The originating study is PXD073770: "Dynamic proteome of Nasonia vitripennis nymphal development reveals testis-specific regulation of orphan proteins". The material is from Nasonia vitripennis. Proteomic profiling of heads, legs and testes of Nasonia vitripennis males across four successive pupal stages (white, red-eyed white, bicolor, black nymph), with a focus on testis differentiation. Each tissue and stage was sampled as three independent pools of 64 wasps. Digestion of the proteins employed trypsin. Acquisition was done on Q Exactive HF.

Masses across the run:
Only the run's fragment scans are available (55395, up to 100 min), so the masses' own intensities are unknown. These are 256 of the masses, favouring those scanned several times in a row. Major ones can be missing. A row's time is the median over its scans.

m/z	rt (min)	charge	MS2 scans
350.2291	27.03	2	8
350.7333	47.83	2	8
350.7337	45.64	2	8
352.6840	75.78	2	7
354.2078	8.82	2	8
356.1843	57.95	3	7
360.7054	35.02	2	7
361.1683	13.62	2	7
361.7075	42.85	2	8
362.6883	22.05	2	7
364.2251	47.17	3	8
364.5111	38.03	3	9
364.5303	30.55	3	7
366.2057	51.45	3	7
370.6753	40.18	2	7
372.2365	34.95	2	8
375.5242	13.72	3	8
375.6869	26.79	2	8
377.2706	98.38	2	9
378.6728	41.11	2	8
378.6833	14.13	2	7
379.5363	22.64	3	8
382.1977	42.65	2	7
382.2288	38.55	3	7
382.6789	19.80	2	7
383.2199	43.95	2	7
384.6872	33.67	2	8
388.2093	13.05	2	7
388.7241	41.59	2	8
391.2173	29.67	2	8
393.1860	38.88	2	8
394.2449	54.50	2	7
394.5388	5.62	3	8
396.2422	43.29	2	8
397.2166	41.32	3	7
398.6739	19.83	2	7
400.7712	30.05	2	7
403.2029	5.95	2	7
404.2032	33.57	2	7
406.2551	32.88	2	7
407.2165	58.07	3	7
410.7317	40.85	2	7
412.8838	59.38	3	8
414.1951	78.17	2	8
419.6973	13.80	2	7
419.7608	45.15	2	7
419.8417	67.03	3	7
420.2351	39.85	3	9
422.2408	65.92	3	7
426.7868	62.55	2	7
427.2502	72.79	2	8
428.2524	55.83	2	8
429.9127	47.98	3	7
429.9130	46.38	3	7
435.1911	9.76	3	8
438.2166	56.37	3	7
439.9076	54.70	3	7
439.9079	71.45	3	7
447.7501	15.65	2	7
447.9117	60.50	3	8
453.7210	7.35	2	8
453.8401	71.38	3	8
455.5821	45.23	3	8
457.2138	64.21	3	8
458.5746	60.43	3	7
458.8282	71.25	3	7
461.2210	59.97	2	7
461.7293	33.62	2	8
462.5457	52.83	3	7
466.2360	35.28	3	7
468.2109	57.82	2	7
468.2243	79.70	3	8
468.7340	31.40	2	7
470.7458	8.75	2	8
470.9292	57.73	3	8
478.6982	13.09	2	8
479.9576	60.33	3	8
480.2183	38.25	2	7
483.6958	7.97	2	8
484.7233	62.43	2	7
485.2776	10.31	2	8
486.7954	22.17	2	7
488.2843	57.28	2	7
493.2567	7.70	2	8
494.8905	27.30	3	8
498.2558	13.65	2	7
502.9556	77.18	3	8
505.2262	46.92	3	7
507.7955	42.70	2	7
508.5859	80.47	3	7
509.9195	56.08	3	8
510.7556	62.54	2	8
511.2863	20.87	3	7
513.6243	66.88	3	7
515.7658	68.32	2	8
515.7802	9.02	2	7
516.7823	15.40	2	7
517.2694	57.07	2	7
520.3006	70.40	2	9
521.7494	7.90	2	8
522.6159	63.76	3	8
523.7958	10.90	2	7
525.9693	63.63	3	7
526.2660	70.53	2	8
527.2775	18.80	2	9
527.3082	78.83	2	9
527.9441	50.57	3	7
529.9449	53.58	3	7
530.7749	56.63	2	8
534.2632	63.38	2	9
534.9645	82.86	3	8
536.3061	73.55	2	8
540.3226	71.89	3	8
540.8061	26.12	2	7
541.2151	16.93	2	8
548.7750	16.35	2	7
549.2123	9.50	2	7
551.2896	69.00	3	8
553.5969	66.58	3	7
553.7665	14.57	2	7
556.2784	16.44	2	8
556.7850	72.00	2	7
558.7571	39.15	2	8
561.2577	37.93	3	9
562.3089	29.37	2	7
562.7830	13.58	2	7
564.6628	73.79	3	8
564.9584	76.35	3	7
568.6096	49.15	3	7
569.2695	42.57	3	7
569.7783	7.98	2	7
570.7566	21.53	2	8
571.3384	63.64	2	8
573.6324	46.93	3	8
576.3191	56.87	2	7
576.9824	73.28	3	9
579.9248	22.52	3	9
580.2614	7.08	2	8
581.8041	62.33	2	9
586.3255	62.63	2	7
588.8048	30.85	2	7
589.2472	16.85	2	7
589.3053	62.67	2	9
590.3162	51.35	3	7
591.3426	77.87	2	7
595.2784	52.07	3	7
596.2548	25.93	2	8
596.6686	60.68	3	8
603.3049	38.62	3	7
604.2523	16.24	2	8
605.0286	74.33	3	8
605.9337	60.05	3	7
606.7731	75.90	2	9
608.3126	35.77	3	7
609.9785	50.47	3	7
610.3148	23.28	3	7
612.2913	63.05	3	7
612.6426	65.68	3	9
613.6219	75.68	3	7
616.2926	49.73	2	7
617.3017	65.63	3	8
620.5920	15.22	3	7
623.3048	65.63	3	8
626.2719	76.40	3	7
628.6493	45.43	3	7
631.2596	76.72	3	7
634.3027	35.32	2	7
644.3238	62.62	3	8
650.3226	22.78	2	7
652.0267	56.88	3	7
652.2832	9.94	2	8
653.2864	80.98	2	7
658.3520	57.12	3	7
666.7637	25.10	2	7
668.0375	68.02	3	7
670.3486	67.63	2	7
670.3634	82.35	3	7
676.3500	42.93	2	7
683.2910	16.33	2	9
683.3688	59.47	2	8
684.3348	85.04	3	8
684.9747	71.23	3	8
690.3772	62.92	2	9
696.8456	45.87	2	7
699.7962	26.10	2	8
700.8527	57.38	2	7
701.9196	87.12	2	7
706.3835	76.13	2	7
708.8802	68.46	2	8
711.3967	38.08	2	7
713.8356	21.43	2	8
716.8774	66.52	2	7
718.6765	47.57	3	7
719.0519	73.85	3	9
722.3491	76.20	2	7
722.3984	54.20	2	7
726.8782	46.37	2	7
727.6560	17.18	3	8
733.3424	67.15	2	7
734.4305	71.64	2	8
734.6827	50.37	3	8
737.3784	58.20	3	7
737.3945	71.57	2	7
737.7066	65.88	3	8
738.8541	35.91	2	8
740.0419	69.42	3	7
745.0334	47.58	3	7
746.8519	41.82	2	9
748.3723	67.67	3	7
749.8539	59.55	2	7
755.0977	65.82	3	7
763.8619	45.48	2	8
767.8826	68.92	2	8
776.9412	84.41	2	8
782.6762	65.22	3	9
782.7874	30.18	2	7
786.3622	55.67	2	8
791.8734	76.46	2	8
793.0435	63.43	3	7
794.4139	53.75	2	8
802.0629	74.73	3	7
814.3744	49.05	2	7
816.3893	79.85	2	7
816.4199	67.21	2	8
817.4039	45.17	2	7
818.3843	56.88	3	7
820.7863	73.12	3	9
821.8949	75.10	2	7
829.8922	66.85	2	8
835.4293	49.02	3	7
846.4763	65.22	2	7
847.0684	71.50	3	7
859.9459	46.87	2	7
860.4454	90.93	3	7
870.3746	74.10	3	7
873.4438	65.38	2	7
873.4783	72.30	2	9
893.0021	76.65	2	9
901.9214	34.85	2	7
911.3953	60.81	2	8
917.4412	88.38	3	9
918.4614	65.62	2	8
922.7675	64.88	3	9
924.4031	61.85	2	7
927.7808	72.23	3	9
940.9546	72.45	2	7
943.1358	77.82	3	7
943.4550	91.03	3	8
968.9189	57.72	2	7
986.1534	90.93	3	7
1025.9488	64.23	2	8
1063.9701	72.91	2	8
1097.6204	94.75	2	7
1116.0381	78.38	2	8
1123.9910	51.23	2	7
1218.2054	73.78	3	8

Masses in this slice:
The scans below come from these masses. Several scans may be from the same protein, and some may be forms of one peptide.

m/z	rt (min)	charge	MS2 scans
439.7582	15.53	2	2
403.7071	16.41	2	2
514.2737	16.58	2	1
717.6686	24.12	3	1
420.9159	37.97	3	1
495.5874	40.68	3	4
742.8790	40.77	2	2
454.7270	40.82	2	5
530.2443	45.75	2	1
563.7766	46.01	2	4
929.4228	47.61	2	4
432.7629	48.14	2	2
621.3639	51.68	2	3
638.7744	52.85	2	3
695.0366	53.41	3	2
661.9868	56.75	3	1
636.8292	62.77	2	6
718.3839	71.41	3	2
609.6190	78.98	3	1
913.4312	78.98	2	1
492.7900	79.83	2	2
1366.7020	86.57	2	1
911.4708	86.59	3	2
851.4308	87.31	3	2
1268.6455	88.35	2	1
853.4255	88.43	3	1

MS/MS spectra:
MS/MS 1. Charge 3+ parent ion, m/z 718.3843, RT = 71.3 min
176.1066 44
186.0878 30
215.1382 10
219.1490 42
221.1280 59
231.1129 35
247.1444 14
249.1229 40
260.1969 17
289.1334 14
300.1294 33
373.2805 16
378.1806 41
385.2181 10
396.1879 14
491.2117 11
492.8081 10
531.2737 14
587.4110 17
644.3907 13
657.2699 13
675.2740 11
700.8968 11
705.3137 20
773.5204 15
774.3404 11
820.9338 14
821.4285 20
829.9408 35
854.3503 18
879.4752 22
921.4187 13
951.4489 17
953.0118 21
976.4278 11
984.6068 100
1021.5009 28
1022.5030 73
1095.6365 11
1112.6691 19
Best match: FTFVEEC[Carbamidomethyl]KQPNSVTILLK
Certainty: near certain
Source protein: T-complex protein 1 subunit zeta (100116924, A0A7M7G7V0)
Marked peaks: 215.1382 -> TI internal | 219.1490 -> FV-CO internal | 221.1280 -> a2 | 231.1129 -> b2-H2O | 247.1444 -> FV internal | 249.1229 -> b2 | 260.1969 -> y2 | 289.1334 -> C[Carbamidomethyl]K internal | 373.2805 -> y3 | 378.1806 -> b3-H2O | 396.1879 -> b3 | 492.8081 -> y9^2 | 587.4110 -> y5 | 700.8968 -> y12^2 | 773.5204 -> y7 | 820.9338 -> y14-H2O^2 | 821.4285 -> y14-NH3^2 | 829.9408 -> y14^2 | 879.4752 -> y15^2 | 953.0118 -> y16^2 | 984.6068 -> y9 | 1095.6365 -> y10-NH3 | 1112.6691 -> y10

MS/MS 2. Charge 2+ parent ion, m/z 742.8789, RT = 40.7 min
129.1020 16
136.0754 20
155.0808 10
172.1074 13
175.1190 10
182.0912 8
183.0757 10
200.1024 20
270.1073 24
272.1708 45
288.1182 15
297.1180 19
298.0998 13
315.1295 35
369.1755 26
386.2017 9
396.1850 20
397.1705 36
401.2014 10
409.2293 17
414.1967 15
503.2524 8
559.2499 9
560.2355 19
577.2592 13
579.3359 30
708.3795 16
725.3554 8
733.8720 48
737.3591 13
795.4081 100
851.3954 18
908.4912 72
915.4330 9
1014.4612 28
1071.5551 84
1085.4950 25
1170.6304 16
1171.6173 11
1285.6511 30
Best match: QADVYISEGLHPR
Certainty: near certain
Source protein: T-complex protein 1 subunit zeta (100116924, A0A7M7G7V0)
Marked peaks: 136.0754 -> imm(Y) | 172.1074 -> a2 | 175.1190 -> y1 | 182.0912 -> b2-H2O | 183.0757 -> b2-NH3 | 200.1024 -> b2 | 272.1708 -> y2 | 297.1180 -> b3-H2O | 298.0998 -> b3-NH3 | 315.1295 -> b3 | 386.2017 -> a4 | 396.1850 -> b4-H2O | 397.1705 -> b4-NH3 | 409.2293 -> y3 | 414.1967 -> b4 | 559.2499 -> b5-H2O | 560.2355 -> b5-NH3 | 577.2592 -> b5 | 579.3359 -> y5 | 708.3795 -> y6 | 733.8720 -> precursor-H2O^2 | 795.4081 -> y7 | 908.4912 -> y8 | 1071.5551 -> y9 | 1170.6304 -> y10 | 1285.6511 -> y11
Another precursor seems to contribute: ASELAYNSFNQNK, charge 2, m/z 743.35; its peaks: 288.1182 -> b3 | 401.2014 -> b4 | 503.2524 -> y4 | 737.3591 -> y6 | 851.3954 -> y7 | 1014.4612 -> y8 | 1085.4950 -> y9

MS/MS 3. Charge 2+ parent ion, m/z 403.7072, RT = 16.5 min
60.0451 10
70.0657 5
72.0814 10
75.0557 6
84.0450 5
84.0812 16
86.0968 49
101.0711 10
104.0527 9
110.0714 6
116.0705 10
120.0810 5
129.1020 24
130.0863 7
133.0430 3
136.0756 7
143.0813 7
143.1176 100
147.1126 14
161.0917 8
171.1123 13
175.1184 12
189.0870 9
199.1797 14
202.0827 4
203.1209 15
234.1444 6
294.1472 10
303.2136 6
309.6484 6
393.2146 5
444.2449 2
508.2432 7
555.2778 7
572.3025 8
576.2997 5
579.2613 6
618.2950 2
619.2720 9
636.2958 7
Best match: GIQDVM[Oxidation]K
Certainty: near certain
Source protein: T-complex protein 1 subunit zeta (100116924, A0A7M7G7V0)
Marked peaks: 72.0814 -> imm(V) | 84.0450 -> imm(Q-NH3) | 84.0812 -> imm(K-NH3) | 86.0968 -> imm(L/I) | 101.0711 -> imm(Q) | 104.0527 -> imm(M) | 129.1020 -> y1-H2O | 130.0863 -> y1-NH3 | 143.1176 -> a2 | 147.1126 -> y1 | 171.1123 -> b2 | 294.1472 -> y2 | 309.6484 -> y5-H2O^2 | 393.2146 -> y3 | 444.2449 -> y4-CH4SO | 508.2432 -> y4 | 572.3025 -> y5-CH4SO | 618.2950 -> y5-H2O | 619.2720 -> y5-NH3 | 636.2958 -> y5

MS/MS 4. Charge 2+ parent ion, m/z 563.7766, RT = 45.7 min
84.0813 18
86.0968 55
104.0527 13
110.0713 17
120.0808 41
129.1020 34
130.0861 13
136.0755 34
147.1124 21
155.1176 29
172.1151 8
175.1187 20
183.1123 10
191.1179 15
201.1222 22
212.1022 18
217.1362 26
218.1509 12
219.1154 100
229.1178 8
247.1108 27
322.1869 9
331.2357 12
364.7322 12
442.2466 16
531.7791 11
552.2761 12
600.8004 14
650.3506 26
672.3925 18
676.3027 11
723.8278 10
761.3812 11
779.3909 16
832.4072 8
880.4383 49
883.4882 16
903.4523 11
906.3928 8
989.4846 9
Best match: M[Oxidation]VTEGFDLAK
Certainty: near certain
Source protein: T-complex protein 1 subunit zeta (100116924, A0A7M7G7V0)
Marked peaks: 84.0813 -> imm(K-NH3) | 86.0968 -> imm(L/I) | 104.0527 -> imm(M) | 120.0808 -> imm(F) | 129.1020 -> y1-H2O | 130.0861 -> y1-NH3 | 147.1124 -> y1 | 183.1123 -> b2-CH4SO | 201.1222 -> y2-NH3 | 218.1509 -> y2 | 219.1154 -> a2 | 229.1178 -> DL internal | 247.1108 -> b2 | 331.2357 -> y3 | 531.7791 -> precursor-CH4SO^2 | 650.3506 -> y6 | 761.3812 -> y7-H2O | 779.3909 -> y7 | 880.4383 -> y8

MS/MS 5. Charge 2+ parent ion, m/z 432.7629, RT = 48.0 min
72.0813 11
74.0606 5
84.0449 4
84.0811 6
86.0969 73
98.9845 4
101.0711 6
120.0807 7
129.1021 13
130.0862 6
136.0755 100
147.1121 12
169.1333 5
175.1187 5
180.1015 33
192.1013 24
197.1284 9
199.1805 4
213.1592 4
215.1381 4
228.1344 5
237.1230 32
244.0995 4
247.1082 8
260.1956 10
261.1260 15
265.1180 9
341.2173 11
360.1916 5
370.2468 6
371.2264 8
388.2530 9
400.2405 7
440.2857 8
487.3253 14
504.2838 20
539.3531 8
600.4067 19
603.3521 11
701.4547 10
Best match: YTLVQLK
Certainty: near certain
Source protein: T-complex protein 1 subunit zeta (100116924, A0A7M7G7V0)
Marked peaks: 72.0813 -> imm(V) | 74.0606 -> imm(T) | 84.0449 -> imm(Q-NH3) | 84.0811 -> imm(K-NH3) | 86.0969 -> imm(L/I) | 101.0711 -> imm(Q) | 129.1021 -> y1-H2O | 130.0862 -> y1-NH3 | 136.0755 -> imm(Y) | 147.1121 -> y1 | 197.1284 -> TL-H2O internal | 213.1592 -> LV internal | 215.1381 -> TL internal | 228.1344 -> VQ internal | 237.1230 -> a2 | 247.1082 -> b2-H2O | 260.1956 -> y2 | 265.1180 -> b2 | 341.2173 -> LVQ internal | 360.1916 -> b3-H2O | 370.2468 -> y3-H2O | 371.2264 -> y3-NH3 | 388.2530 -> y3 | 487.3253 -> y4 | 600.4067 -> y5 | 701.4547 -> y6

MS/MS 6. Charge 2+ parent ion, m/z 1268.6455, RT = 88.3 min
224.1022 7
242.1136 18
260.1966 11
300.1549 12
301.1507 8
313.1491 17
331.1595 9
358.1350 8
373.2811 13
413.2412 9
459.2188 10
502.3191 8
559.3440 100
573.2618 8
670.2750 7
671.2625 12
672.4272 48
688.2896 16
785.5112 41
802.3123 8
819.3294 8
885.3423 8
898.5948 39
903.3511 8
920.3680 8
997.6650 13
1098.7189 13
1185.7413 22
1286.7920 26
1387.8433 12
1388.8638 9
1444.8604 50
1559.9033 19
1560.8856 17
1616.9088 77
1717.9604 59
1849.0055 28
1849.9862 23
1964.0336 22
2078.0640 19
Best match: ASTAQNDMTGDGTTSTVLLIGELLK
Certainty: near certain
Source protein: T-complex protein 1 subunit zeta (100116924, A0A7M7G7V0)
Marked peaks: 242.1136 -> b3-H2O | 260.1966 -> y2 | 300.1549 -> IGE internal | 301.1507 -> TAQ internal | 313.1491 -> b4-H2O | 331.1595 -> b4 | 358.1350 -> QND internal | 373.2811 -> y3 | 413.2412 -> LIGE internal | 459.2188 -> b5 | 502.3191 -> y4 | 559.3440 -> y5 | 573.2618 -> b6 | 670.2750 -> b7-H2O | 671.2625 -> b7-NH3 | 672.4272 -> y6 | 688.2896 -> b7 | 785.5112 -> y7 | 819.3294 -> b8 | 898.5948 -> y8 | 903.3511 -> b9-NH3 | 920.3680 -> b9 | 997.6650 -> y9 | 1098.7189 -> y10 | 1185.7413 -> y11 | 1286.7920 -> y12 | 1387.8433 -> y13 | 1444.8604 -> y14 | 1616.9088 -> y16 | 1717.9604 -> y17 | 1849.0055 -> y18 | 1964.0336 -> y19 | 2078.0640 -> y20

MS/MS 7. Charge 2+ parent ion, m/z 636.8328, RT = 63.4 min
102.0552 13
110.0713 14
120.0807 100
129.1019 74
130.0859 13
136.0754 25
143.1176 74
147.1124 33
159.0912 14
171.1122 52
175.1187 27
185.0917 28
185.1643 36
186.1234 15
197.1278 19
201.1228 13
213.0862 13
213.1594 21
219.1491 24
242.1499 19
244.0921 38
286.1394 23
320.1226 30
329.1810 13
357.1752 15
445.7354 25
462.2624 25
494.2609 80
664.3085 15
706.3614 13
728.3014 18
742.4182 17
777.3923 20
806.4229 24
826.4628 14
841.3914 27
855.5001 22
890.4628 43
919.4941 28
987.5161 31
Best match: GIDPPSLDM[Oxidation]LAK
Certainty: very likely
Source protein: T-complex protein 1 subunit zeta (100116924, A0A7M7G7V0)
Marked peaks: 129.1019 -> y1-H2O | 130.0859 -> y1-NH3 | 143.1176 -> a2 | 147.1124 -> y1 | 171.1122 -> b2 | 201.1228 -> y2-NH3 | 286.1394 -> b3 | 445.7354 -> y8^2 | 462.2624 -> y9-CH4SO^2 | 494.2609 -> y9^2 | 826.4628 -> y8-CH4SO | 890.4628 -> y8 | 987.5161 -> y9

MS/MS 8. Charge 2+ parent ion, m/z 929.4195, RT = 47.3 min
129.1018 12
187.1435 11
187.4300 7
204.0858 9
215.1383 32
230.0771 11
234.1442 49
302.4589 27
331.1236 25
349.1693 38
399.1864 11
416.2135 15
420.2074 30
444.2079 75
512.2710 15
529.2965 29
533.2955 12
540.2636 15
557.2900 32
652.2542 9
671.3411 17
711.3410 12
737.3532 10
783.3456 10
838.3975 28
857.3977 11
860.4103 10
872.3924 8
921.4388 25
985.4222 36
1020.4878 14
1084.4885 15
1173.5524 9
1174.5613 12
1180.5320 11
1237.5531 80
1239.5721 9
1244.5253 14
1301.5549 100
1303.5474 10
Best match: ITDNIGC[Carbamidomethyl]VM[Oxidation]TGM[Oxidation]IADSK
Certainty: near certain
Source protein: Proteasome subunit alpha type (100118195, A0A7M7G8I1)
Marked peaks: 129.1018 -> y1-H2O | 187.1435 -> a2 | 215.1383 -> b2 | 230.0771 -> DN internal | 234.1442 -> y2 | 331.1236 -> TDN internal | 349.1693 -> y3 | 416.2135 -> a4 | 420.2074 -> y4 | 444.2079 -> b4 | 529.2965 -> a5 | 533.2955 -> y5 | 540.2636 -> b5-NH3 | 557.2900 -> b5 | 737.3532 -> y7 | 838.3975 -> y8 | 985.4222 -> y9 | 1084.4885 -> y10 | 1180.5320 -> y11-CH4SO | 1237.5531 -> y12-CH4SO | 1244.5253 -> y11 | 1301.5549 -> y12

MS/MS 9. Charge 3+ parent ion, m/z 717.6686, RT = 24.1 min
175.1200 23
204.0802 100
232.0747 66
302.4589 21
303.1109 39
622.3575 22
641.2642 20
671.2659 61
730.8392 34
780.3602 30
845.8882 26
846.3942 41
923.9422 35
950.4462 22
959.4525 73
Best match: none found

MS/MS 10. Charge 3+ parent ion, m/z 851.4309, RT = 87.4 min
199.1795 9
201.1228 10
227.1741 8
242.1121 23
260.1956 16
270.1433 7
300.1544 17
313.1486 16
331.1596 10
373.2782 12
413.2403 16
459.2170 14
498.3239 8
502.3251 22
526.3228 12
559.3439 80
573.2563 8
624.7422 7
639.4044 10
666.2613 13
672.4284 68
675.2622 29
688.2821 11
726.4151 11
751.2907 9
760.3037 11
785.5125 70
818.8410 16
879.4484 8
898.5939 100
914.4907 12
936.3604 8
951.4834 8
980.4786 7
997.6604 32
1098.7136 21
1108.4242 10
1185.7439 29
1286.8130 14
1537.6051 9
Against scan 6, the neutral mass is about 15.99 Da heavier. The peaks in common include scan 6's y4, y5, y6, y7, y8, y9, y10 and y11. Shifted by that mass: scan 6's b9 to 936.3604.
Best match: ASTAQNDM[Oxidation]TGDGTTSTVLLIGELLK
Certainty: near certain
Source protein: T-complex protein 1 subunit zeta (100116924, A0A7M7G7V0)
Marked peaks: 199.1795 -> LL-CO internal | 201.1228 -> TV internal | 227.1741 -> LL internal | 242.1121 -> b3-H2O | 260.1956 -> y2 | 300.1544 -> IGE internal | 313.1486 -> b4-H2O | 331.1596 -> b4 | 373.2782 -> y3 | 413.2403 -> LIGE internal | 459.2170 -> b5 | 502.3251 -> y4 | 559.3439 -> y5 | 573.2563 -> b6 | 672.4284 -> y6 | 688.2821 -> b7 | 785.5125 -> y7 | 898.5939 -> y8 | 936.3604 -> b9 | 997.6604 -> y9 | 1098.7136 -> y10 | 1108.4242 -> b11 | 1185.7439 -> y11 | 1537.6051 -> b16-H2O

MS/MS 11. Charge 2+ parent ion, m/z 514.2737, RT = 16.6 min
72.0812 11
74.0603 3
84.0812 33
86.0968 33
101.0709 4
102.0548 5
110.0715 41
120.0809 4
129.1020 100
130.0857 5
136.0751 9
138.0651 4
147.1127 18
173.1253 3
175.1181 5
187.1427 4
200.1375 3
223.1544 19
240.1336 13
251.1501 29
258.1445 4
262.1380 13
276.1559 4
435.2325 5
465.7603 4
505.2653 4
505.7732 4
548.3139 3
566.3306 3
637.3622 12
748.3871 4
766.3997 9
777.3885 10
Best match: HLTTIAEKD
Certainty: near certain
Source protein: Proteasome subunit alpha type (100118195, A0A7M7G8I1)
Marked peaks: 74.0603 -> imm(T) | 84.0812 -> imm(K-NH3) | 86.0968 -> imm(L/I) | 102.0548 -> imm(E) | 110.0715 -> imm(H) | 223.1544 -> a2 | 240.1336 -> EK-H2O internal | 251.1501 -> b2 | 258.1445 -> EK internal | 262.1380 -> y2 | 435.2325 -> b4-H2O | 505.2653 -> precursor-H2O^2 | 548.3139 -> b5-H2O | 566.3306 -> b5 | 637.3622 -> b6 | 748.3871 -> b7-H2O | 766.3997 -> b7 | 777.3885 -> y7

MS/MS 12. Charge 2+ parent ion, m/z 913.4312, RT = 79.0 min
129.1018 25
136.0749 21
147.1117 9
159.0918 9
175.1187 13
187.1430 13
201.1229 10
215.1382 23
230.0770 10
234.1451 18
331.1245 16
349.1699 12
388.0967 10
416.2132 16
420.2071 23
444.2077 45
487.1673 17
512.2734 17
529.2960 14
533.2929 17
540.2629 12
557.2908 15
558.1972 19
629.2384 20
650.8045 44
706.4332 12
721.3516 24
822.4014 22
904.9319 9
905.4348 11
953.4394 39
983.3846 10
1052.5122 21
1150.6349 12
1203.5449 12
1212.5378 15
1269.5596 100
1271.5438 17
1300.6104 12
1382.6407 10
Compared with scan 8, this peptide measures about 31.98 Da lighter. Shared peaks include scan 8's b2, b4, b5, y2, y3, y4 and y5. Moved by the same mass: scan 8's y9 to 953.4394, y10 to 1052.5122, y11 to 1212.5378, y12 to 1269.5596.
Best match: ITDNIGC[Carbamidomethyl]VMTGMIADSK
Certainty: near certain
Source protein: Proteasome subunit alpha type (100118195, A0A7M7G8I1)
Marked peaks: 129.1018 -> y1-H2O | 147.1117 -> y1 | 187.1430 -> a2 | 215.1382 -> b2 | 230.0770 -> DN internal | 234.1451 -> y2 | 331.1245 -> TDN internal | 349.1699 -> y3 | 416.2132 -> a4 | 420.2071 -> y4 | 444.2077 -> b4 | 529.2960 -> a5 | 533.2929 -> y5 | 540.2629 -> b5-NH3 | 557.2908 -> b5 | 721.3516 -> y7 | 822.4014 -> y8 | 953.4394 -> y9 | 1052.5122 -> y10 | 1212.5378 -> y11 | 1269.5596 -> y12 | 1382.6407 -> y13

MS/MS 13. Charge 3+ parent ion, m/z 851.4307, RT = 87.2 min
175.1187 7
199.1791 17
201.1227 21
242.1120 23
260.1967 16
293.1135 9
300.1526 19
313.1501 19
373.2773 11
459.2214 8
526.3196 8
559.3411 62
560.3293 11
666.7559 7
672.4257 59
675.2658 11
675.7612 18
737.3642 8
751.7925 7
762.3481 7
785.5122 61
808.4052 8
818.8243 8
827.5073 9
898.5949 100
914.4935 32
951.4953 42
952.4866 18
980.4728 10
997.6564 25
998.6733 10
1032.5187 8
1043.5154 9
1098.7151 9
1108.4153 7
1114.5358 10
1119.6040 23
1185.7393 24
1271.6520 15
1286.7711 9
Same precursor as scan 10 and at about the same time. Shared peaks include that scan's y3, y5, y6, y7, y8, y9, y10 and y11.
Best match: ASTAQNDM[Oxidation]TGDGTTSTVLLIGELLK
Certainty: near certain
Source protein: T-complex protein 1 subunit zeta (100116924, A0A7M7G7V0)
Marked peaks: 201.1227 -> TV internal | 242.1120 -> b3-H2O | 260.1967 -> y2 | 300.1526 -> IGE internal | 313.1501 -> b4-H2O | 373.2773 -> y3 | 459.2214 -> b5 | 559.3411 -> y5 | 672.4257 -> y6 | 785.5122 -> y7 | 898.5949 -> y8 | 997.6564 -> y9 | 1098.7151 -> y10 | 1108.4153 -> b11 | 1185.7393 -> y11 | 1286.7711 -> y12

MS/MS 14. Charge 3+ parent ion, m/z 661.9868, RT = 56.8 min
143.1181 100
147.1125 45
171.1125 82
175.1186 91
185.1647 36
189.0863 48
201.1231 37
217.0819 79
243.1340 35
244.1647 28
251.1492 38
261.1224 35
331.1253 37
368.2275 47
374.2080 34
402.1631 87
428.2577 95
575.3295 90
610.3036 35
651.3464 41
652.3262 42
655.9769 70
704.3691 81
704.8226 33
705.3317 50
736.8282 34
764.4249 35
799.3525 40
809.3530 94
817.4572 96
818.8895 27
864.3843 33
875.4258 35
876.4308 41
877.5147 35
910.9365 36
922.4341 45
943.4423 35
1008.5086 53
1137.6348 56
Best match: VAIDLHMVEIM[Oxidation]EM[Oxidation]QHR
Certainty: likely
Other candidates: VAIDLHM[Oxidation]VEIM[Oxidation]EMQHR, long shot; VAIDLHM[Oxidation]VEIMEM[Oxidation]QHR, long shot
Source protein: T-complex protein 1 subunit zeta (100116924, A0A7M7G7V0)
Marked peaks for the first candidate: 143.1181 -> a2 | 171.1125 -> b2 | 175.1186 -> y1 | 655.9769 -> precursor-H2O^3 | 704.8226 -> y11-CH4SO^2 | 736.8282 -> y11^2 | 799.3525 -> y6-CH4SO | 1008.5086 -> b9

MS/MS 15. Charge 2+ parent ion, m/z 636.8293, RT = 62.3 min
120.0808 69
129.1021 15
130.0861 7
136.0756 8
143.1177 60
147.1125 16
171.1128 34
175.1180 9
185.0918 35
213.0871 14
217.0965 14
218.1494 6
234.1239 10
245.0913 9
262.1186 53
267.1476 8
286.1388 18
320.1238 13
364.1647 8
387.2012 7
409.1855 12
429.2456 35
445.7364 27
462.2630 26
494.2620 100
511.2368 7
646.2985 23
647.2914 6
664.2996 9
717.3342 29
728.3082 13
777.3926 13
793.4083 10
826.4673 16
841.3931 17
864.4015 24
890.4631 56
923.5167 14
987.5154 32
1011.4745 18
Same precursor as scan 7. Shared peaks include scan 7's b2, b3, y1, y8, y8^2, y9 and y9^2.
Best match: GIDPPSLDM[Oxidation]LAK
Certainty: near certain
Source protein: T-complex protein 1 subunit zeta (100116924, A0A7M7G7V0)
Marked peaks: 129.1021 -> y1-H2O | 130.0861 -> y1-NH3 | 143.1177 -> a2 | 147.1125 -> y1 | 171.1128 -> b2 | 185.0918 -> PS internal | 213.0871 -> DP internal | 218.1494 -> y2 | 286.1388 -> b3 | 445.7364 -> y8^2 | 462.2630 -> y9-CH4SO^2 | 494.2620 -> y9^2 | 793.4083 -> y7 | 826.4673 -> y8-CH4SO | 890.4631 -> y8 | 923.5167 -> y9-CH4SO | 987.5154 -> y9
Another precursor seems to contribute: FNFFAGC[Carbamidomethyl]PNAK, charge 2, m/z 636.80; its peaks: 262.1186 -> b2 | 409.1855 -> b3 | 429.2456 -> y4 | 646.2985 -> y6 | 717.3342 -> y7 | 864.4015 -> y8 | 1011.4745 -> y9

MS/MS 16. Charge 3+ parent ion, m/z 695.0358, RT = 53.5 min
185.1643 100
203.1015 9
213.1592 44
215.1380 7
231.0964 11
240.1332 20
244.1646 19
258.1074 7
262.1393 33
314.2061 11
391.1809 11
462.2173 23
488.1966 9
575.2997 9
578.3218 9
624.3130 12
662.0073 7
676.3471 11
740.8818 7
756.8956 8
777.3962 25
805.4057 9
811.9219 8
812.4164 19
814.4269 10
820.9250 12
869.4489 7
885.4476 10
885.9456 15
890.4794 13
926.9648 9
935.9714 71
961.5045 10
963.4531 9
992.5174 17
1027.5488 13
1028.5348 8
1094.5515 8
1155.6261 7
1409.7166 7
Best match: VLTEQEIDKHLTTIAEKD
Certainty: near certain
Source protein: Proteasome subunit alpha type (100118195, A0A7M7G8I1)
Marked peaks: 185.1643 -> a2 | 203.1015 -> TT internal | 213.1592 -> b2 | 215.1380 -> LT internal | 231.0964 -> TE internal | 258.1074 -> EQ internal | 262.1393 -> y2 | 314.2061 -> b3 | 391.1809 -> y3 | 462.2173 -> y4 | 488.1966 -> TEQE internal | 575.2997 -> y5 | 578.3218 -> y10^2 | 624.3130 -> y16^3 | 662.0073 -> y17^3 | 676.3471 -> y6 | 756.8956 -> y13^2 | 777.3962 -> y7 | 811.9219 -> y14-H2O^2 | 812.4164 -> y14-NH3^2 | 820.9250 -> y14^2 | 885.4476 -> y15^2 | 885.9456 -> y15^2 isotope | 890.4794 -> y8 | 926.9648 -> y16-H2O^2 | 935.9714 -> y16^2 | 992.5174 -> y17^2 | 1027.5488 -> y9 | 1155.6261 -> y10

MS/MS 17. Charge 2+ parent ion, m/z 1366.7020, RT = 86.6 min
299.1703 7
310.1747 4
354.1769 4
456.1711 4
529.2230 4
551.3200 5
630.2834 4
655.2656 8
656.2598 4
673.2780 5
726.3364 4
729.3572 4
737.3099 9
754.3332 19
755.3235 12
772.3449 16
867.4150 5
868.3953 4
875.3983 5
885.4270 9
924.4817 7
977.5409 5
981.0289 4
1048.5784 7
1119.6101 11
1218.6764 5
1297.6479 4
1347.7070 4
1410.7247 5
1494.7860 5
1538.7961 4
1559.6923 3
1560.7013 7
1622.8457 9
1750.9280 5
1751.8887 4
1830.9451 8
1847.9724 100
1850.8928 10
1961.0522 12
Best match: NAIDDGSVIPGAGAFEVAANQALLQYK
Certainty: near certain
Source protein: T-complex protein 1 subunit zeta (100116924, A0A7M7G7V0)
Marked peaks: 299.1703 -> b3 | 310.1747 -> y2 | 354.1769 -> PGAGA internal | 529.2230 -> b5 | 551.3200 -> y4 | 655.2656 -> b7-H2O | 656.2598 -> b7-NH3 | 673.2780 -> b7 | 754.3332 -> b8-H2O | 755.3235 -> b8-NH3 | 772.3449 -> b8 | 867.4150 -> b9-H2O | 868.3953 -> b9-NH3 | 885.4270 -> b9 | 924.4817 -> y18^2 | 977.5409 -> y8 | 981.0289 -> y19^2 | 1048.5784 -> y9 | 1119.6101 -> y10 | 1218.6764 -> y11 | 1347.7070 -> y12 | 1494.7860 -> y13 | 1622.8457 -> y15 | 1750.9280 -> y17 | 1830.9451 -> y18-NH3 | 1847.9724 -> y18 | 1961.0522 -> y19

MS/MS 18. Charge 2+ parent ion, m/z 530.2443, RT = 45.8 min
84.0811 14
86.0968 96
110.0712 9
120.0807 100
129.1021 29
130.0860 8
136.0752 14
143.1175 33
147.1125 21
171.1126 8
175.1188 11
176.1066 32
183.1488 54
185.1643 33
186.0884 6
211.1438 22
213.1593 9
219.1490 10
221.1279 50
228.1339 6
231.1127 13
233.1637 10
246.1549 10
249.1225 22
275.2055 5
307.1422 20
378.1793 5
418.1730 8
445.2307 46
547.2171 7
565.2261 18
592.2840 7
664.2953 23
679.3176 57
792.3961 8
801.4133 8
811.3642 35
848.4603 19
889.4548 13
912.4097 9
Best match: FTFVEEC[Carbamidomethyl]K
Certainty: near certain
Source protein: T-complex protein 1 subunit zeta (100116924, A0A7M7G7V0)
Marked peaks: 84.0811 -> imm(K-NH3) | 120.0807 -> imm(F) | 129.1021 -> y1-H2O | 130.0860 -> y1-NH3 | 147.1125 -> y1 | 221.1279 -> a2 | 231.1127 -> b2-H2O | 249.1225 -> b2 | 307.1422 -> y2 | 378.1793 -> b3-H2O | 418.1730 -> y3-H2O | 547.2171 -> y4-H2O | 565.2261 -> y4 | 664.2953 -> y5 | 811.3642 -> y6 | 912.4097 -> y7

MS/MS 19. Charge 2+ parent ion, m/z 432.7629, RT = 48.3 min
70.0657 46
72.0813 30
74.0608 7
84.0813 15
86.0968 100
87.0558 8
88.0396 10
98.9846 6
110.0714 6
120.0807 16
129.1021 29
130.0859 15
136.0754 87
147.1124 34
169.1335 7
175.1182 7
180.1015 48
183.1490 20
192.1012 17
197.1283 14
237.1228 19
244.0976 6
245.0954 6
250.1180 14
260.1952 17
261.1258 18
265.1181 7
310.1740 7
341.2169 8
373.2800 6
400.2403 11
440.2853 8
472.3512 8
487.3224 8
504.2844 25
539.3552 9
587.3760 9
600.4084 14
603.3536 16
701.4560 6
Same precursor as scan 5 and at about the same time. Shared peaks include scan 5's b2, y1, y2, y4, y5 and y6.
Best match: YTLVQLK
Certainty: near certain
Source protein: T-complex protein 1 subunit zeta (100116924, A0A7M7G7V0)
Marked peaks: 72.0813 -> imm(V) | 74.0608 -> imm(T) | 84.0813 -> imm(K-NH3) | 86.0968 -> imm(L/I) | 129.1021 -> y1-H2O | 130.0859 -> y1-NH3 | 136.0754 -> imm(Y) | 147.1124 -> y1 | 237.1228 -> a2 | 260.1952 -> y2 | 265.1181 -> b2 | 341.2169 -> LVQ internal | 487.3224 -> y4 | 600.4084 -> y5 | 701.4560 -> y6

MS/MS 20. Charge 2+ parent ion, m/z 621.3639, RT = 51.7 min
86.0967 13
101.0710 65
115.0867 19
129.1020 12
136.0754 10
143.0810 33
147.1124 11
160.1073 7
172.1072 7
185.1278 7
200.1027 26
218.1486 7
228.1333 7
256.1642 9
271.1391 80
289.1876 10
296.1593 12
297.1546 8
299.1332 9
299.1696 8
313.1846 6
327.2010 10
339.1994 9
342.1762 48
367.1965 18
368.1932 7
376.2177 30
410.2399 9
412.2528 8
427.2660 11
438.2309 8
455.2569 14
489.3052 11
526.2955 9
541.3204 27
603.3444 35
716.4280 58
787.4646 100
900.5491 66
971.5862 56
Best match: AAQALAINISAAK
Certainty: near certain
Source protein: T-complex protein 1 subunit zeta (100116924, A0A7M7G7V0)
Marked peaks: 86.0967 -> imm(L/I) | 101.0710 -> imm(Q) | 115.0867 -> a2 | 129.1020 -> y1-H2O | 143.0810 -> b2 | 147.1124 -> y1 | 172.1072 -> AQ-CO internal | 185.1278 -> AL internal | 200.1027 -> AQ internal | 218.1486 -> y2 | 228.1333 -> IN internal | 256.1642 -> ALA internal | 271.1391 -> b3 | 289.1876 -> y3 | 299.1696 -> AIN internal | 313.1846 -> QAL internal | 342.1762 -> b4 | 376.2177 -> y4 | 412.2528 -> LAIN internal | 427.2660 -> a5 | 438.2309 -> b5-NH3 | 455.2569 -> b5 | 489.3052 -> y5 | 526.2955 -> b6 | 541.3204 -> y11-H2O^2 | 603.3444 -> y6 | 716.4280 -> y7 | 787.4646 -> y8 | 900.5491 -> y9 | 971.5862 -> y10

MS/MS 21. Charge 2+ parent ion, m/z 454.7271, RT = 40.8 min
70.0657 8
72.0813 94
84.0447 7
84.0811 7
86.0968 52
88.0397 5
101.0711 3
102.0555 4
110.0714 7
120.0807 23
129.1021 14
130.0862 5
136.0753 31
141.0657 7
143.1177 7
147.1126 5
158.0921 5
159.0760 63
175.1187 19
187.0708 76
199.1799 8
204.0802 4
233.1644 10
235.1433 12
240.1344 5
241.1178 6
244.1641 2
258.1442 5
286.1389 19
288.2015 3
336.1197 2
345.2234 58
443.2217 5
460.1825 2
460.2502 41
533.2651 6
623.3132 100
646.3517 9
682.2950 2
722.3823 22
Best match: DAVYDGLR
Certainty: near certain
Source protein: T-complex protein 1 subunit zeta (100116924, A0A7M7G7V0)
Marked peaks: 72.0813 -> imm(V) | 86.0968 -> imm(L/I) | 88.0397 -> a1 | 136.0753 -> imm(Y) | 158.0921 -> y1-NH3 | 159.0760 -> a2 | 175.1187 -> y1 | 187.0708 -> b2 | 258.1442 -> a3 | 286.1389 -> b3 | 288.2015 -> y2 | 336.1197 -> YDG internal | 345.2234 -> y3 | 443.2217 -> y4-NH3 | 460.2502 -> y4 | 623.3132 -> y5 | 722.3823 -> y6

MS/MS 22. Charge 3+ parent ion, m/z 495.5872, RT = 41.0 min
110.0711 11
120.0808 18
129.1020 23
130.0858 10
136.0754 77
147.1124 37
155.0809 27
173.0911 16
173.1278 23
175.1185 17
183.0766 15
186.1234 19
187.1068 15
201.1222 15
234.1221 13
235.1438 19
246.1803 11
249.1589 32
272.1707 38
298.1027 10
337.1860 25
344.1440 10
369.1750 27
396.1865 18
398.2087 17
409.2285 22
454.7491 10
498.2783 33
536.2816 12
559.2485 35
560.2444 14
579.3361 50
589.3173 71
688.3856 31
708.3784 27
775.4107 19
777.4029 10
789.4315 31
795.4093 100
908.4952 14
The same neutral mass as scan 2, at another charge and at about the same time. Recurring here: that scan's y1, y2, y3, y5, y6, y7 and y8.
Best match: QADVYISEGLHPR
Certainty: near certain
Source protein: T-complex protein 1 subunit zeta (100116924, A0A7M7G7V0)
Marked peaks: 110.0711 -> imm(H) | 136.0754 -> imm(Y) | 173.1278 -> IS-CO internal | 175.1185 -> y1 | 183.0766 -> b2-NH3 | 201.1222 -> IS internal | 272.1707 -> y2 | 298.1027 -> b3-NH3 | 396.1865 -> b4-H2O | 398.2087 -> y7^2 | 409.2285 -> y3 | 454.7491 -> y8^2 | 536.2816 -> y9^2 | 559.2485 -> b5-H2O | 579.3361 -> y5 | 708.3784 -> y6 | 777.4029 -> y7-H2O | 795.4093 -> y7 | 908.4952 -> y8

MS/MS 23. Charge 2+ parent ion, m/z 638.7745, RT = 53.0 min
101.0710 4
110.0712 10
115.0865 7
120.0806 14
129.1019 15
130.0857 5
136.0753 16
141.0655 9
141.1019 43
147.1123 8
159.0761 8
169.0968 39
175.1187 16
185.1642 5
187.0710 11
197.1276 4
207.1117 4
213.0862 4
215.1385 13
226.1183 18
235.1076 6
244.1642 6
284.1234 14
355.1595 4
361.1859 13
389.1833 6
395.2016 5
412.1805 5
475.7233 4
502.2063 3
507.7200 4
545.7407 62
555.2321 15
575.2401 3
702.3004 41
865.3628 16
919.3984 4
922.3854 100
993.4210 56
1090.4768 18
Best match: ADPAGYFC[Carbamidomethyl]GYR
Certainty: near certain
Source protein: Proteasome subunit alpha type (100118195, A0A7M7G8I1)
Marked peaks: 120.0806 -> imm(F) | 136.0753 -> imm(Y) | 141.1019 -> PA-CO internal | 159.0761 -> a2 | 169.0968 -> PA internal | 175.1187 -> y1 | 187.0710 -> b2 | 213.0862 -> DP internal | 226.1183 -> PAG internal | 284.1234 -> b3 | 355.1595 -> b4 | 389.1833 -> PAGY internal | 395.2016 -> y3 | 412.1805 -> b5 | 545.7407 -> y9^2 | 555.2321 -> y4 | 575.2401 -> b6 | 702.3004 -> y5 | 865.3628 -> y6 | 922.3854 -> y7 | 993.4210 -> y8 | 1090.4768 -> y9

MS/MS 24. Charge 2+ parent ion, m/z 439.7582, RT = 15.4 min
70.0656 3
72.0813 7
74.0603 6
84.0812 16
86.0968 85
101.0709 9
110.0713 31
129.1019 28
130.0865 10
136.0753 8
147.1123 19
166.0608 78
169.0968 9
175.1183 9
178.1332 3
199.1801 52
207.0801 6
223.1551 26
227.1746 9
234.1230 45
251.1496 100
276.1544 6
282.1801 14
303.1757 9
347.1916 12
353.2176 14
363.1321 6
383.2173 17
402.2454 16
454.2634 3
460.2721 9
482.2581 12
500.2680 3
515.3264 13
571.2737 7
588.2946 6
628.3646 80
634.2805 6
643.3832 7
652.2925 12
Best match: IHPALAEK
Certainty: near certain
Source protein: T-complex protein 1 subunit zeta (100116924, A0A7M7G7V0)
Marked peaks: 70.0656 -> imm(P) | 84.0812 -> imm(K-NH3) | 86.0968 -> imm(L/I) | 110.0713 -> imm(H) | 129.1019 -> y1-H2O | 130.0865 -> y1-NH3 | 147.1123 -> y1 | 169.0968 -> PA internal | 223.1551 -> a2 | 251.1496 -> b2 | 276.1544 -> y2 | 282.1801 -> PAL internal | 347.1916 -> y3 | 353.2176 -> PALA internal | 383.2173 -> y7^2 | 460.2721 -> y4 | 482.2581 -> PALAE internal | 628.3646 -> y6
Another precursor seems to contribute: M[Oxidation]SQLVQR, charge 2, m/z 439.23; its peaks: 175.1183 -> y1 | 303.1757 -> y2 | 363.1321 -> b3 | 402.2454 -> y3 | 515.3264 -> y4 | 643.3832 -> y5

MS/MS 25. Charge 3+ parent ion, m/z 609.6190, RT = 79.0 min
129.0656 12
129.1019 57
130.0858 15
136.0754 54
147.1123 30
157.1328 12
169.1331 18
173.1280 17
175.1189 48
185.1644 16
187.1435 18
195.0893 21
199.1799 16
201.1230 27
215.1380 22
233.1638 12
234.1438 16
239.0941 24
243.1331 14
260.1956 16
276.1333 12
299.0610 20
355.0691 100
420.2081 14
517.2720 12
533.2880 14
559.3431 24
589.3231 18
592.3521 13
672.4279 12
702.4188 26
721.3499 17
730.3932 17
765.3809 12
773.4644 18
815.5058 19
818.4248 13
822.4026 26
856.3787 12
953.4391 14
Best match: ITDNIGC[Carbamidomethyl]VMTGMIADSK picked at isotope +1
Certainty: toss-up
Other candidates: ITDN[Deamidated]IGC[Carbamidomethyl]VMTGMIADSK, toss-up
Source protein: Proteasome subunit alpha type (100118195, A0A7M7G8I1)
Marked peaks for the first candidate: 129.1019 -> y1-H2O | 130.0858 -> y1-NH3 | 147.1123 -> y1 | 187.1435 -> a2 | 215.1380 -> b2 | 234.1438 -> y2 | 420.2081 -> y4 | 533.2880 -> y5 | 721.3499 -> y7 | 822.4026 -> y8 | 856.3787 -> b8-NH3 | 953.4391 -> y9

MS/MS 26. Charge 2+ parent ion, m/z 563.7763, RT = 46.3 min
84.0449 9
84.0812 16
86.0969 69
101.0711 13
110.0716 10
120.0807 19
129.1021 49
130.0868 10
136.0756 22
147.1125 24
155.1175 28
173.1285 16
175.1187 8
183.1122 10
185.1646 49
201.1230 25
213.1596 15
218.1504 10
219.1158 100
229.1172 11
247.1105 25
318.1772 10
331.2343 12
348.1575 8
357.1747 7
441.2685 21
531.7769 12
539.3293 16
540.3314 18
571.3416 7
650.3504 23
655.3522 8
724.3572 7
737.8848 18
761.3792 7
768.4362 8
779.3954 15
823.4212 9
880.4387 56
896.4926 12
Same precursor as scan 4. The peaks in common include that scan's b2, y1, y2, y3, y6, y7 and y8.
Best match: M[Oxidation]VTEGFDLAK
Certainty: near certain
Source protein: T-complex protein 1 subunit zeta (100116924, A0A7M7G7V0)
Marked peaks: 84.0449 -> imm(E-H2O) | 84.0812 -> imm(K-NH3) | 86.0969 -> imm(L/I) | 120.0807 -> imm(F) | 129.1021 -> y1-H2O | 130.0868 -> y1-NH3 | 147.1125 -> y1 | 183.1122 -> b2-CH4SO | 201.1230 -> y2-NH3 | 218.1504 -> y2 | 219.1158 -> a2 | 229.1172 -> DL internal | 247.1105 -> b2 | 331.2343 -> y3 | 348.1575 -> b3 | 531.7769 -> precursor-CH4SO^2 | 650.3504 -> y6 | 761.3792 -> y7-H2O | 779.3954 -> y7 | 880.4387 -> y8

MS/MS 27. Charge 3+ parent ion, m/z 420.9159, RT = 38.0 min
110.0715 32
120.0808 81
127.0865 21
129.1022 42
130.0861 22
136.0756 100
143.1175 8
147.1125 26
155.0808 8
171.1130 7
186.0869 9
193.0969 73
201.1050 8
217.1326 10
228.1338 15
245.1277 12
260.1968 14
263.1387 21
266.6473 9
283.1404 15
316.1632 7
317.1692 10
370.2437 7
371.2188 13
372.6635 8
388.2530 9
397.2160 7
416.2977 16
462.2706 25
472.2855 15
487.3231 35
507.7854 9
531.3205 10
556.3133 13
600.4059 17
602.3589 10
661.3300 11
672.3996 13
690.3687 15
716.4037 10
Relative to scan 5, the neutral mass is about 396.21 Da heavier. Recurring here: that scan's y1, y2, y3, y4 and y5. Shifted by that mass: that scan's b2 to 661.3300 (b6 here).
Best match: GPNKYTLVQLK
Certainty: near certain
Source protein: T-complex protein 1 subunit zeta (100116924, A0A7M7G7V0)
Marked peaks: 127.0865 -> a2 | 129.1022 -> y1-H2O | 130.0861 -> y1-NH3 | 136.0756 -> imm(Y) | 147.1125 -> y1 | 155.0808 -> b2 | 260.1968 -> y2 | 370.2437 -> y3-H2O | 388.2530 -> y3 | 397.2160 -> b4 | 487.3231 -> y4 | 600.4059 -> y5 | 602.3589 -> y10^2 | 661.3300 -> b6

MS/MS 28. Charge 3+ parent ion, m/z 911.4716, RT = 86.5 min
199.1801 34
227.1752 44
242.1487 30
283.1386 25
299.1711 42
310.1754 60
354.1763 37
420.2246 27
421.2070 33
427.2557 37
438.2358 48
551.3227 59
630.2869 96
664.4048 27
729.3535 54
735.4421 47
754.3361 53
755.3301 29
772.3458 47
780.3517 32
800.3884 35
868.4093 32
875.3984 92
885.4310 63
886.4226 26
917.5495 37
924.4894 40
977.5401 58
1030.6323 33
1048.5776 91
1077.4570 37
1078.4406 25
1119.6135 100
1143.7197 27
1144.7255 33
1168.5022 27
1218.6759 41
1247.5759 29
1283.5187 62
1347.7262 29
The same neutral mass as scan 17, in a different charge state and at about the same time. Shared peaks include that scan's y2, y4, y8, y9, y10, y11, y12 and y18^2.
Best match: NAIDDGSVIPGAGAFEVAANQALLQYK
Certainty: near certain
Source protein: T-complex protein 1 subunit zeta (100116924, A0A7M7G7V0)
Marked peaks: 199.1801 -> LL-CO internal | 227.1752 -> LL internal | 242.1487 -> LQ internal | 283.1386 -> PGAG internal | 299.1711 -> b3 | 310.1754 -> y2 | 354.1763 -> PGAGA internal | 420.2246 -> y3-H2O | 421.2070 -> y3-NH3 | 438.2358 -> y3 | 551.3227 -> y4 | 664.4048 -> y5 | 735.4421 -> y6 | 754.3361 -> b8-H2O | 772.3458 -> b8 | 868.4093 -> b9-NH3 | 885.4310 -> b9 | 924.4894 -> y18^2 | 977.5401 -> y8 | 1048.5776 -> y9 | 1119.6135 -> y10 | 1218.6759 -> y11 | 1347.7262 -> y12

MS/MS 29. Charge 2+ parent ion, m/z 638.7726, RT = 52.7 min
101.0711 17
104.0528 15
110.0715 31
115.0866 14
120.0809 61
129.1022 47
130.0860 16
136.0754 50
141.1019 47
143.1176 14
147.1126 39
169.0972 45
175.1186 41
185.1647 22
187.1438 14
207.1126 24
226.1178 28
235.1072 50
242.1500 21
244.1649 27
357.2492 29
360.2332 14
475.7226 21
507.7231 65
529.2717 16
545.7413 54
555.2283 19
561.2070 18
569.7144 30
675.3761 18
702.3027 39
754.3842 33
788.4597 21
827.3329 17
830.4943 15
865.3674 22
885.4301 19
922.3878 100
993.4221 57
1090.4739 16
Same precursor as scan 23 and at about the same time. The peaks in common include that scan's y1, y4, y5, y6, y7, y8, y9 and y9^2.
Best match: ADPAGYFC[Carbamidomethyl]GYR
Certainty: near certain
Source protein: Proteasome subunit alpha type (100118195, A0A7M7G8I1)
Marked peaks: 120.0809 -> imm(F) | 136.0754 -> imm(Y) | 175.1186 -> y1 | 226.1178 -> PAG internal | 545.7413 -> y9^2 | 555.2283 -> y4 | 702.3027 -> y5 | 865.3674 -> y6 | 922.3878 -> y7 | 993.4221 -> y8 | 1090.4739 -> y9

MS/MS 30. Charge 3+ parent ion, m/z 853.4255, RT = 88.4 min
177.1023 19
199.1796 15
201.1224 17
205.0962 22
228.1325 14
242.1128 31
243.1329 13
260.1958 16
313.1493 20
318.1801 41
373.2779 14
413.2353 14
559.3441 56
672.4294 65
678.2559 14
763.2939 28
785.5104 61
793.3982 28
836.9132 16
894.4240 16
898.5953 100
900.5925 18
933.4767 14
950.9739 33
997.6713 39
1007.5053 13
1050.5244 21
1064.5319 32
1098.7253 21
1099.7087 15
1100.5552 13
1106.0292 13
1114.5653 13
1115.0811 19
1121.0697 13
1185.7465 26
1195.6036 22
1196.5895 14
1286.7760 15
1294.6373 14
Compared with scan 6, this peptide measures about 21.98 Da heavier. Recurring here: that scan's y5, y6, y7, y8, y9, y10, y11 and y12.
Best match: ASTAQNDMTGDGTTSTVLLIGELLK plus a sodium ion in place of a proton (+21.982 Da), site not determined
Certainty: very likely
Source protein: T-complex protein 1 subunit zeta (100116924, A0A7M7G7V0)
Marked peaks: 201.1224 -> TV internal | 242.1128 -> b3-H2O | 243.1329 -> EL internal | 260.1958 -> y2 | 313.1493 -> b4-H2O | 373.2779 -> y3 | 413.2353 -> LIGE internal | 559.3441 -> y5 | 672.4294 -> y6 | 785.5104 -> y7 | 898.5953 -> y8 | 997.6713 -> y9 | 1050.5244 -> y20^2 | 1098.7253 -> y10 | 1106.0292 -> y21-NH3^2 | 1114.5653 -> y21^2 | 1185.7465 -> y11 | 1286.7760 -> y12

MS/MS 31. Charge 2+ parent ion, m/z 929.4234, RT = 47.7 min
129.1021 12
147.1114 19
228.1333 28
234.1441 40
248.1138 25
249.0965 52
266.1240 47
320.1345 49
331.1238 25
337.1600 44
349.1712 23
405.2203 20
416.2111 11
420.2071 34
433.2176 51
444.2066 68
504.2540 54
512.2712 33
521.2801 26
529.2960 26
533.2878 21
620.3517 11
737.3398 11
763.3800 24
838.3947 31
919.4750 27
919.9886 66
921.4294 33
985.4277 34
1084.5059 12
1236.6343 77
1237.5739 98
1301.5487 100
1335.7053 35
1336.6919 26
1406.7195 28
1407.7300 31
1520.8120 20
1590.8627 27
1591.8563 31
Same precursor as scan 8 and at about the same time. Recurring here: scan 8's y3, y4, y5, y7, y8, y9, y10 and y12.
Best match: ITDNIGC[Carbamidomethyl]VM[Oxidation]TGM[Oxidation]IADSK
Certainty: near certain
Source protein: Proteasome subunit alpha type (100118195, A0A7M7G8I1)
Marked peaks: 129.1021 -> y1-H2O | 147.1114 -> y1 | 234.1441 -> y2 | 331.1238 -> TDN internal | 349.1712 -> y3 | 416.2111 -> a4 | 420.2071 -> y4 | 444.2066 -> b4 | 533.2878 -> y5 | 737.3398 -> y7 | 838.3947 -> y8 | 921.4294 -> y9-CH4SO | 985.4277 -> y9 | 1084.5059 -> y10 | 1301.5487 -> y12
Another precursor seems to contribute: QHALAVGTTTLSTEDIAK, charge 2, m/z 928.49; its peaks: 266.1240 -> b2 | 337.1600 -> b3 | 521.2801 -> b5 | 620.3517 -> b6 | 763.3800 -> y7 | 1236.6343 -> y12

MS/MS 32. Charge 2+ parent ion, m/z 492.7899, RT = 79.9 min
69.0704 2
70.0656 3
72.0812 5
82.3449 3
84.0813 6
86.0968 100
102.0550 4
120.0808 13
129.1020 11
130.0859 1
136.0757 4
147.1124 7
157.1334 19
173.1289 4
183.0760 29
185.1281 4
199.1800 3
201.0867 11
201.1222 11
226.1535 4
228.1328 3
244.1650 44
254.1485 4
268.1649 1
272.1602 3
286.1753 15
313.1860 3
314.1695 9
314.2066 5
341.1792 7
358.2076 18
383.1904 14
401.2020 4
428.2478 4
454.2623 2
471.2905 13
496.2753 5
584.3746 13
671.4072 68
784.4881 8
Best match: [Acetyl]-SAISLLNPK
Certainty: near certain
Source protein: T-complex protein 1 subunit zeta (100116924, A0A7M7G7V0)
Marked peaks: 70.0656 -> imm(P) | 84.0813 -> imm(K-NH3) | 86.0968 -> imm(L/I) | 102.0550 -> a1 | 129.1020 -> y1-H2O | 130.0859 -> y1-NH3 | 147.1124 -> y1 | 157.1334 -> AI-CO internal | 173.1289 -> IS-CO internal | 183.0760 -> b2-H2O | 185.1281 -> AI internal | 201.0867 -> b2 | 201.1222 -> IS internal | 226.1535 -> y2-H2O | 228.1328 -> LN internal | 244.1650 -> y2 | 254.1485 -> AIS-H2O internal | 272.1602 -> AIS internal | 286.1753 -> a3 | 314.1695 -> b3 | 314.2066 -> ISL internal | 341.1792 -> y3-NH3 | 358.2076 -> y3 | 383.1904 -> b4-H2O | 401.2020 -> b4 | 428.2478 -> SLLN internal | 454.2623 -> y4-NH3 | 471.2905 -> y4 | 496.2753 -> b5-H2O | 584.3746 -> y5 | 671.4072 -> y6 | 784.4881 -> y7

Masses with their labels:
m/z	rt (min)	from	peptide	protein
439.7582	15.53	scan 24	IHPALAEK	T-complex protein 1 subunit zeta (A0A7M7G7V0)
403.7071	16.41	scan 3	GIQDVM[Oxidation]K	T-complex protein 1 subunit zeta (A0A7M7G7V0)
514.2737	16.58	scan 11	HLTTIAEKD	Proteasome subunit alpha type (A0A7M7G8I1)
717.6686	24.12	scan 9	no label	-
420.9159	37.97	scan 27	GPNKYTLVQLK	T-complex protein 1 subunit zeta (A0A7M7G7V0)
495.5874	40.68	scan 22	QADVYISEGLHPR	T-complex protein 1 subunit zeta (A0A7M7G7V0)
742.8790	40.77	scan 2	QADVYISEGLHPR	T-complex protein 1 subunit zeta (A0A7M7G7V0)
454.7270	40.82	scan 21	DAVYDGLR	T-complex protein 1 subunit zeta (A0A7M7G7V0)
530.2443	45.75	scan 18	FTFVEEC[Carbamidomethyl]K	T-complex protein 1 subunit zeta (A0A7M7G7V0)
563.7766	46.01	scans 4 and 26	M[Oxidation]VTEGFDLAK	T-complex protein 1 subunit zeta (A0A7M7G7V0)
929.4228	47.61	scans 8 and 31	ITDNIGC[Carbamidomethyl]VM[Oxidation]TGM[Oxidation]IADSK	Proteasome subunit alpha type (A0A7M7G8I1)
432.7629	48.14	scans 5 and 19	YTLVQLK	T-complex protein 1 subunit zeta (A0A7M7G7V0)
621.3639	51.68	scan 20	AAQALAINISAAK	T-complex protein 1 subunit zeta (A0A7M7G7V0)
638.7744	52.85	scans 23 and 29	ADPAGYFC[Carbamidomethyl]GYR	Proteasome subunit alpha type (A0A7M7G8I1)
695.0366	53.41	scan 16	VLTEQEIDKHLTTIAEKD	Proteasome subunit alpha type (A0A7M7G8I1)
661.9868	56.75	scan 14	VAIDLHMVEIM[Oxidation]EM[Oxidation]QHR (site uncertain)	T-complex protein 1 subunit zeta (A0A7M7G7V0)
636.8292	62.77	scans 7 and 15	GIDPPSLDM[Oxidation]LAK	T-complex protein 1 subunit zeta (A0A7M7G7V0)
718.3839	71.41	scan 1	FTFVEEC[Carbamidomethyl]KQPNSVTILLK	T-complex protein 1 subunit zeta (A0A7M7G7V0)
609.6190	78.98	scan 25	ITDNIGC[Carbamidomethyl]VMTGMIADSK picked at isotope +1 (uncertain)	Proteasome subunit alpha type (A0A7M7G8I1)
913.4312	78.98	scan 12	ITDNIGC[Carbamidomethyl]VMTGMIADSK	Proteasome subunit alpha type (A0A7M7G8I1)
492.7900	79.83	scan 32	[Acetyl]-SAISLLNPK	T-complex protein 1 subunit zeta (A0A7M7G7V0)
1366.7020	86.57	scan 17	NAIDDGSVIPGAGAFEVAANQALLQYK	T-complex protein 1 subunit zeta (A0A7M7G7V0)
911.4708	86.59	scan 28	NAIDDGSVIPGAGAFEVAANQALLQYK	T-complex protein 1 subunit zeta (A0A7M7G7V0)
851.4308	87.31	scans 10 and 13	ASTAQNDM[Oxidation]TGDGTTSTVLLIGELLK	T-complex protein 1 subunit zeta (A0A7M7G7V0)
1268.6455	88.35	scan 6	ASTAQNDMTGDGTTSTVLLIGELLK	T-complex protein 1 subunit zeta (A0A7M7G7V0)
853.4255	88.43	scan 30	ASTAQNDMTGDGTTSTVLLIGELLK + a sodium ion in place of a proton (+21.982 Da) (site open)	T-complex protein 1 subunit zeta (A0A7M7G7V0)

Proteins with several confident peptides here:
- Scans 1, 2, 3, 4, 5, 6, 7, 10, 13, 14, 15, 17, 18, 19, 20, 21, 22, 24, 26, 27, 28, 30 and 32: 15 peptides of T-complex protein 1 subunit zeta (100116924, A0A7M7G7V0). These scans cover residues 2-10, 16-35, 80-127, 160-167, 184-199, 296-307, 360-396 and 400-426 of its 531 residues.
- Scans 8, 11, 12, 16, 23, 25, 29 and 31: 4 peptides of Proteasome subunit alpha type (100118195, A0A7M7G8I1). These scans cover residues 72-88, 154-164 and 229-246 of its 246 residues.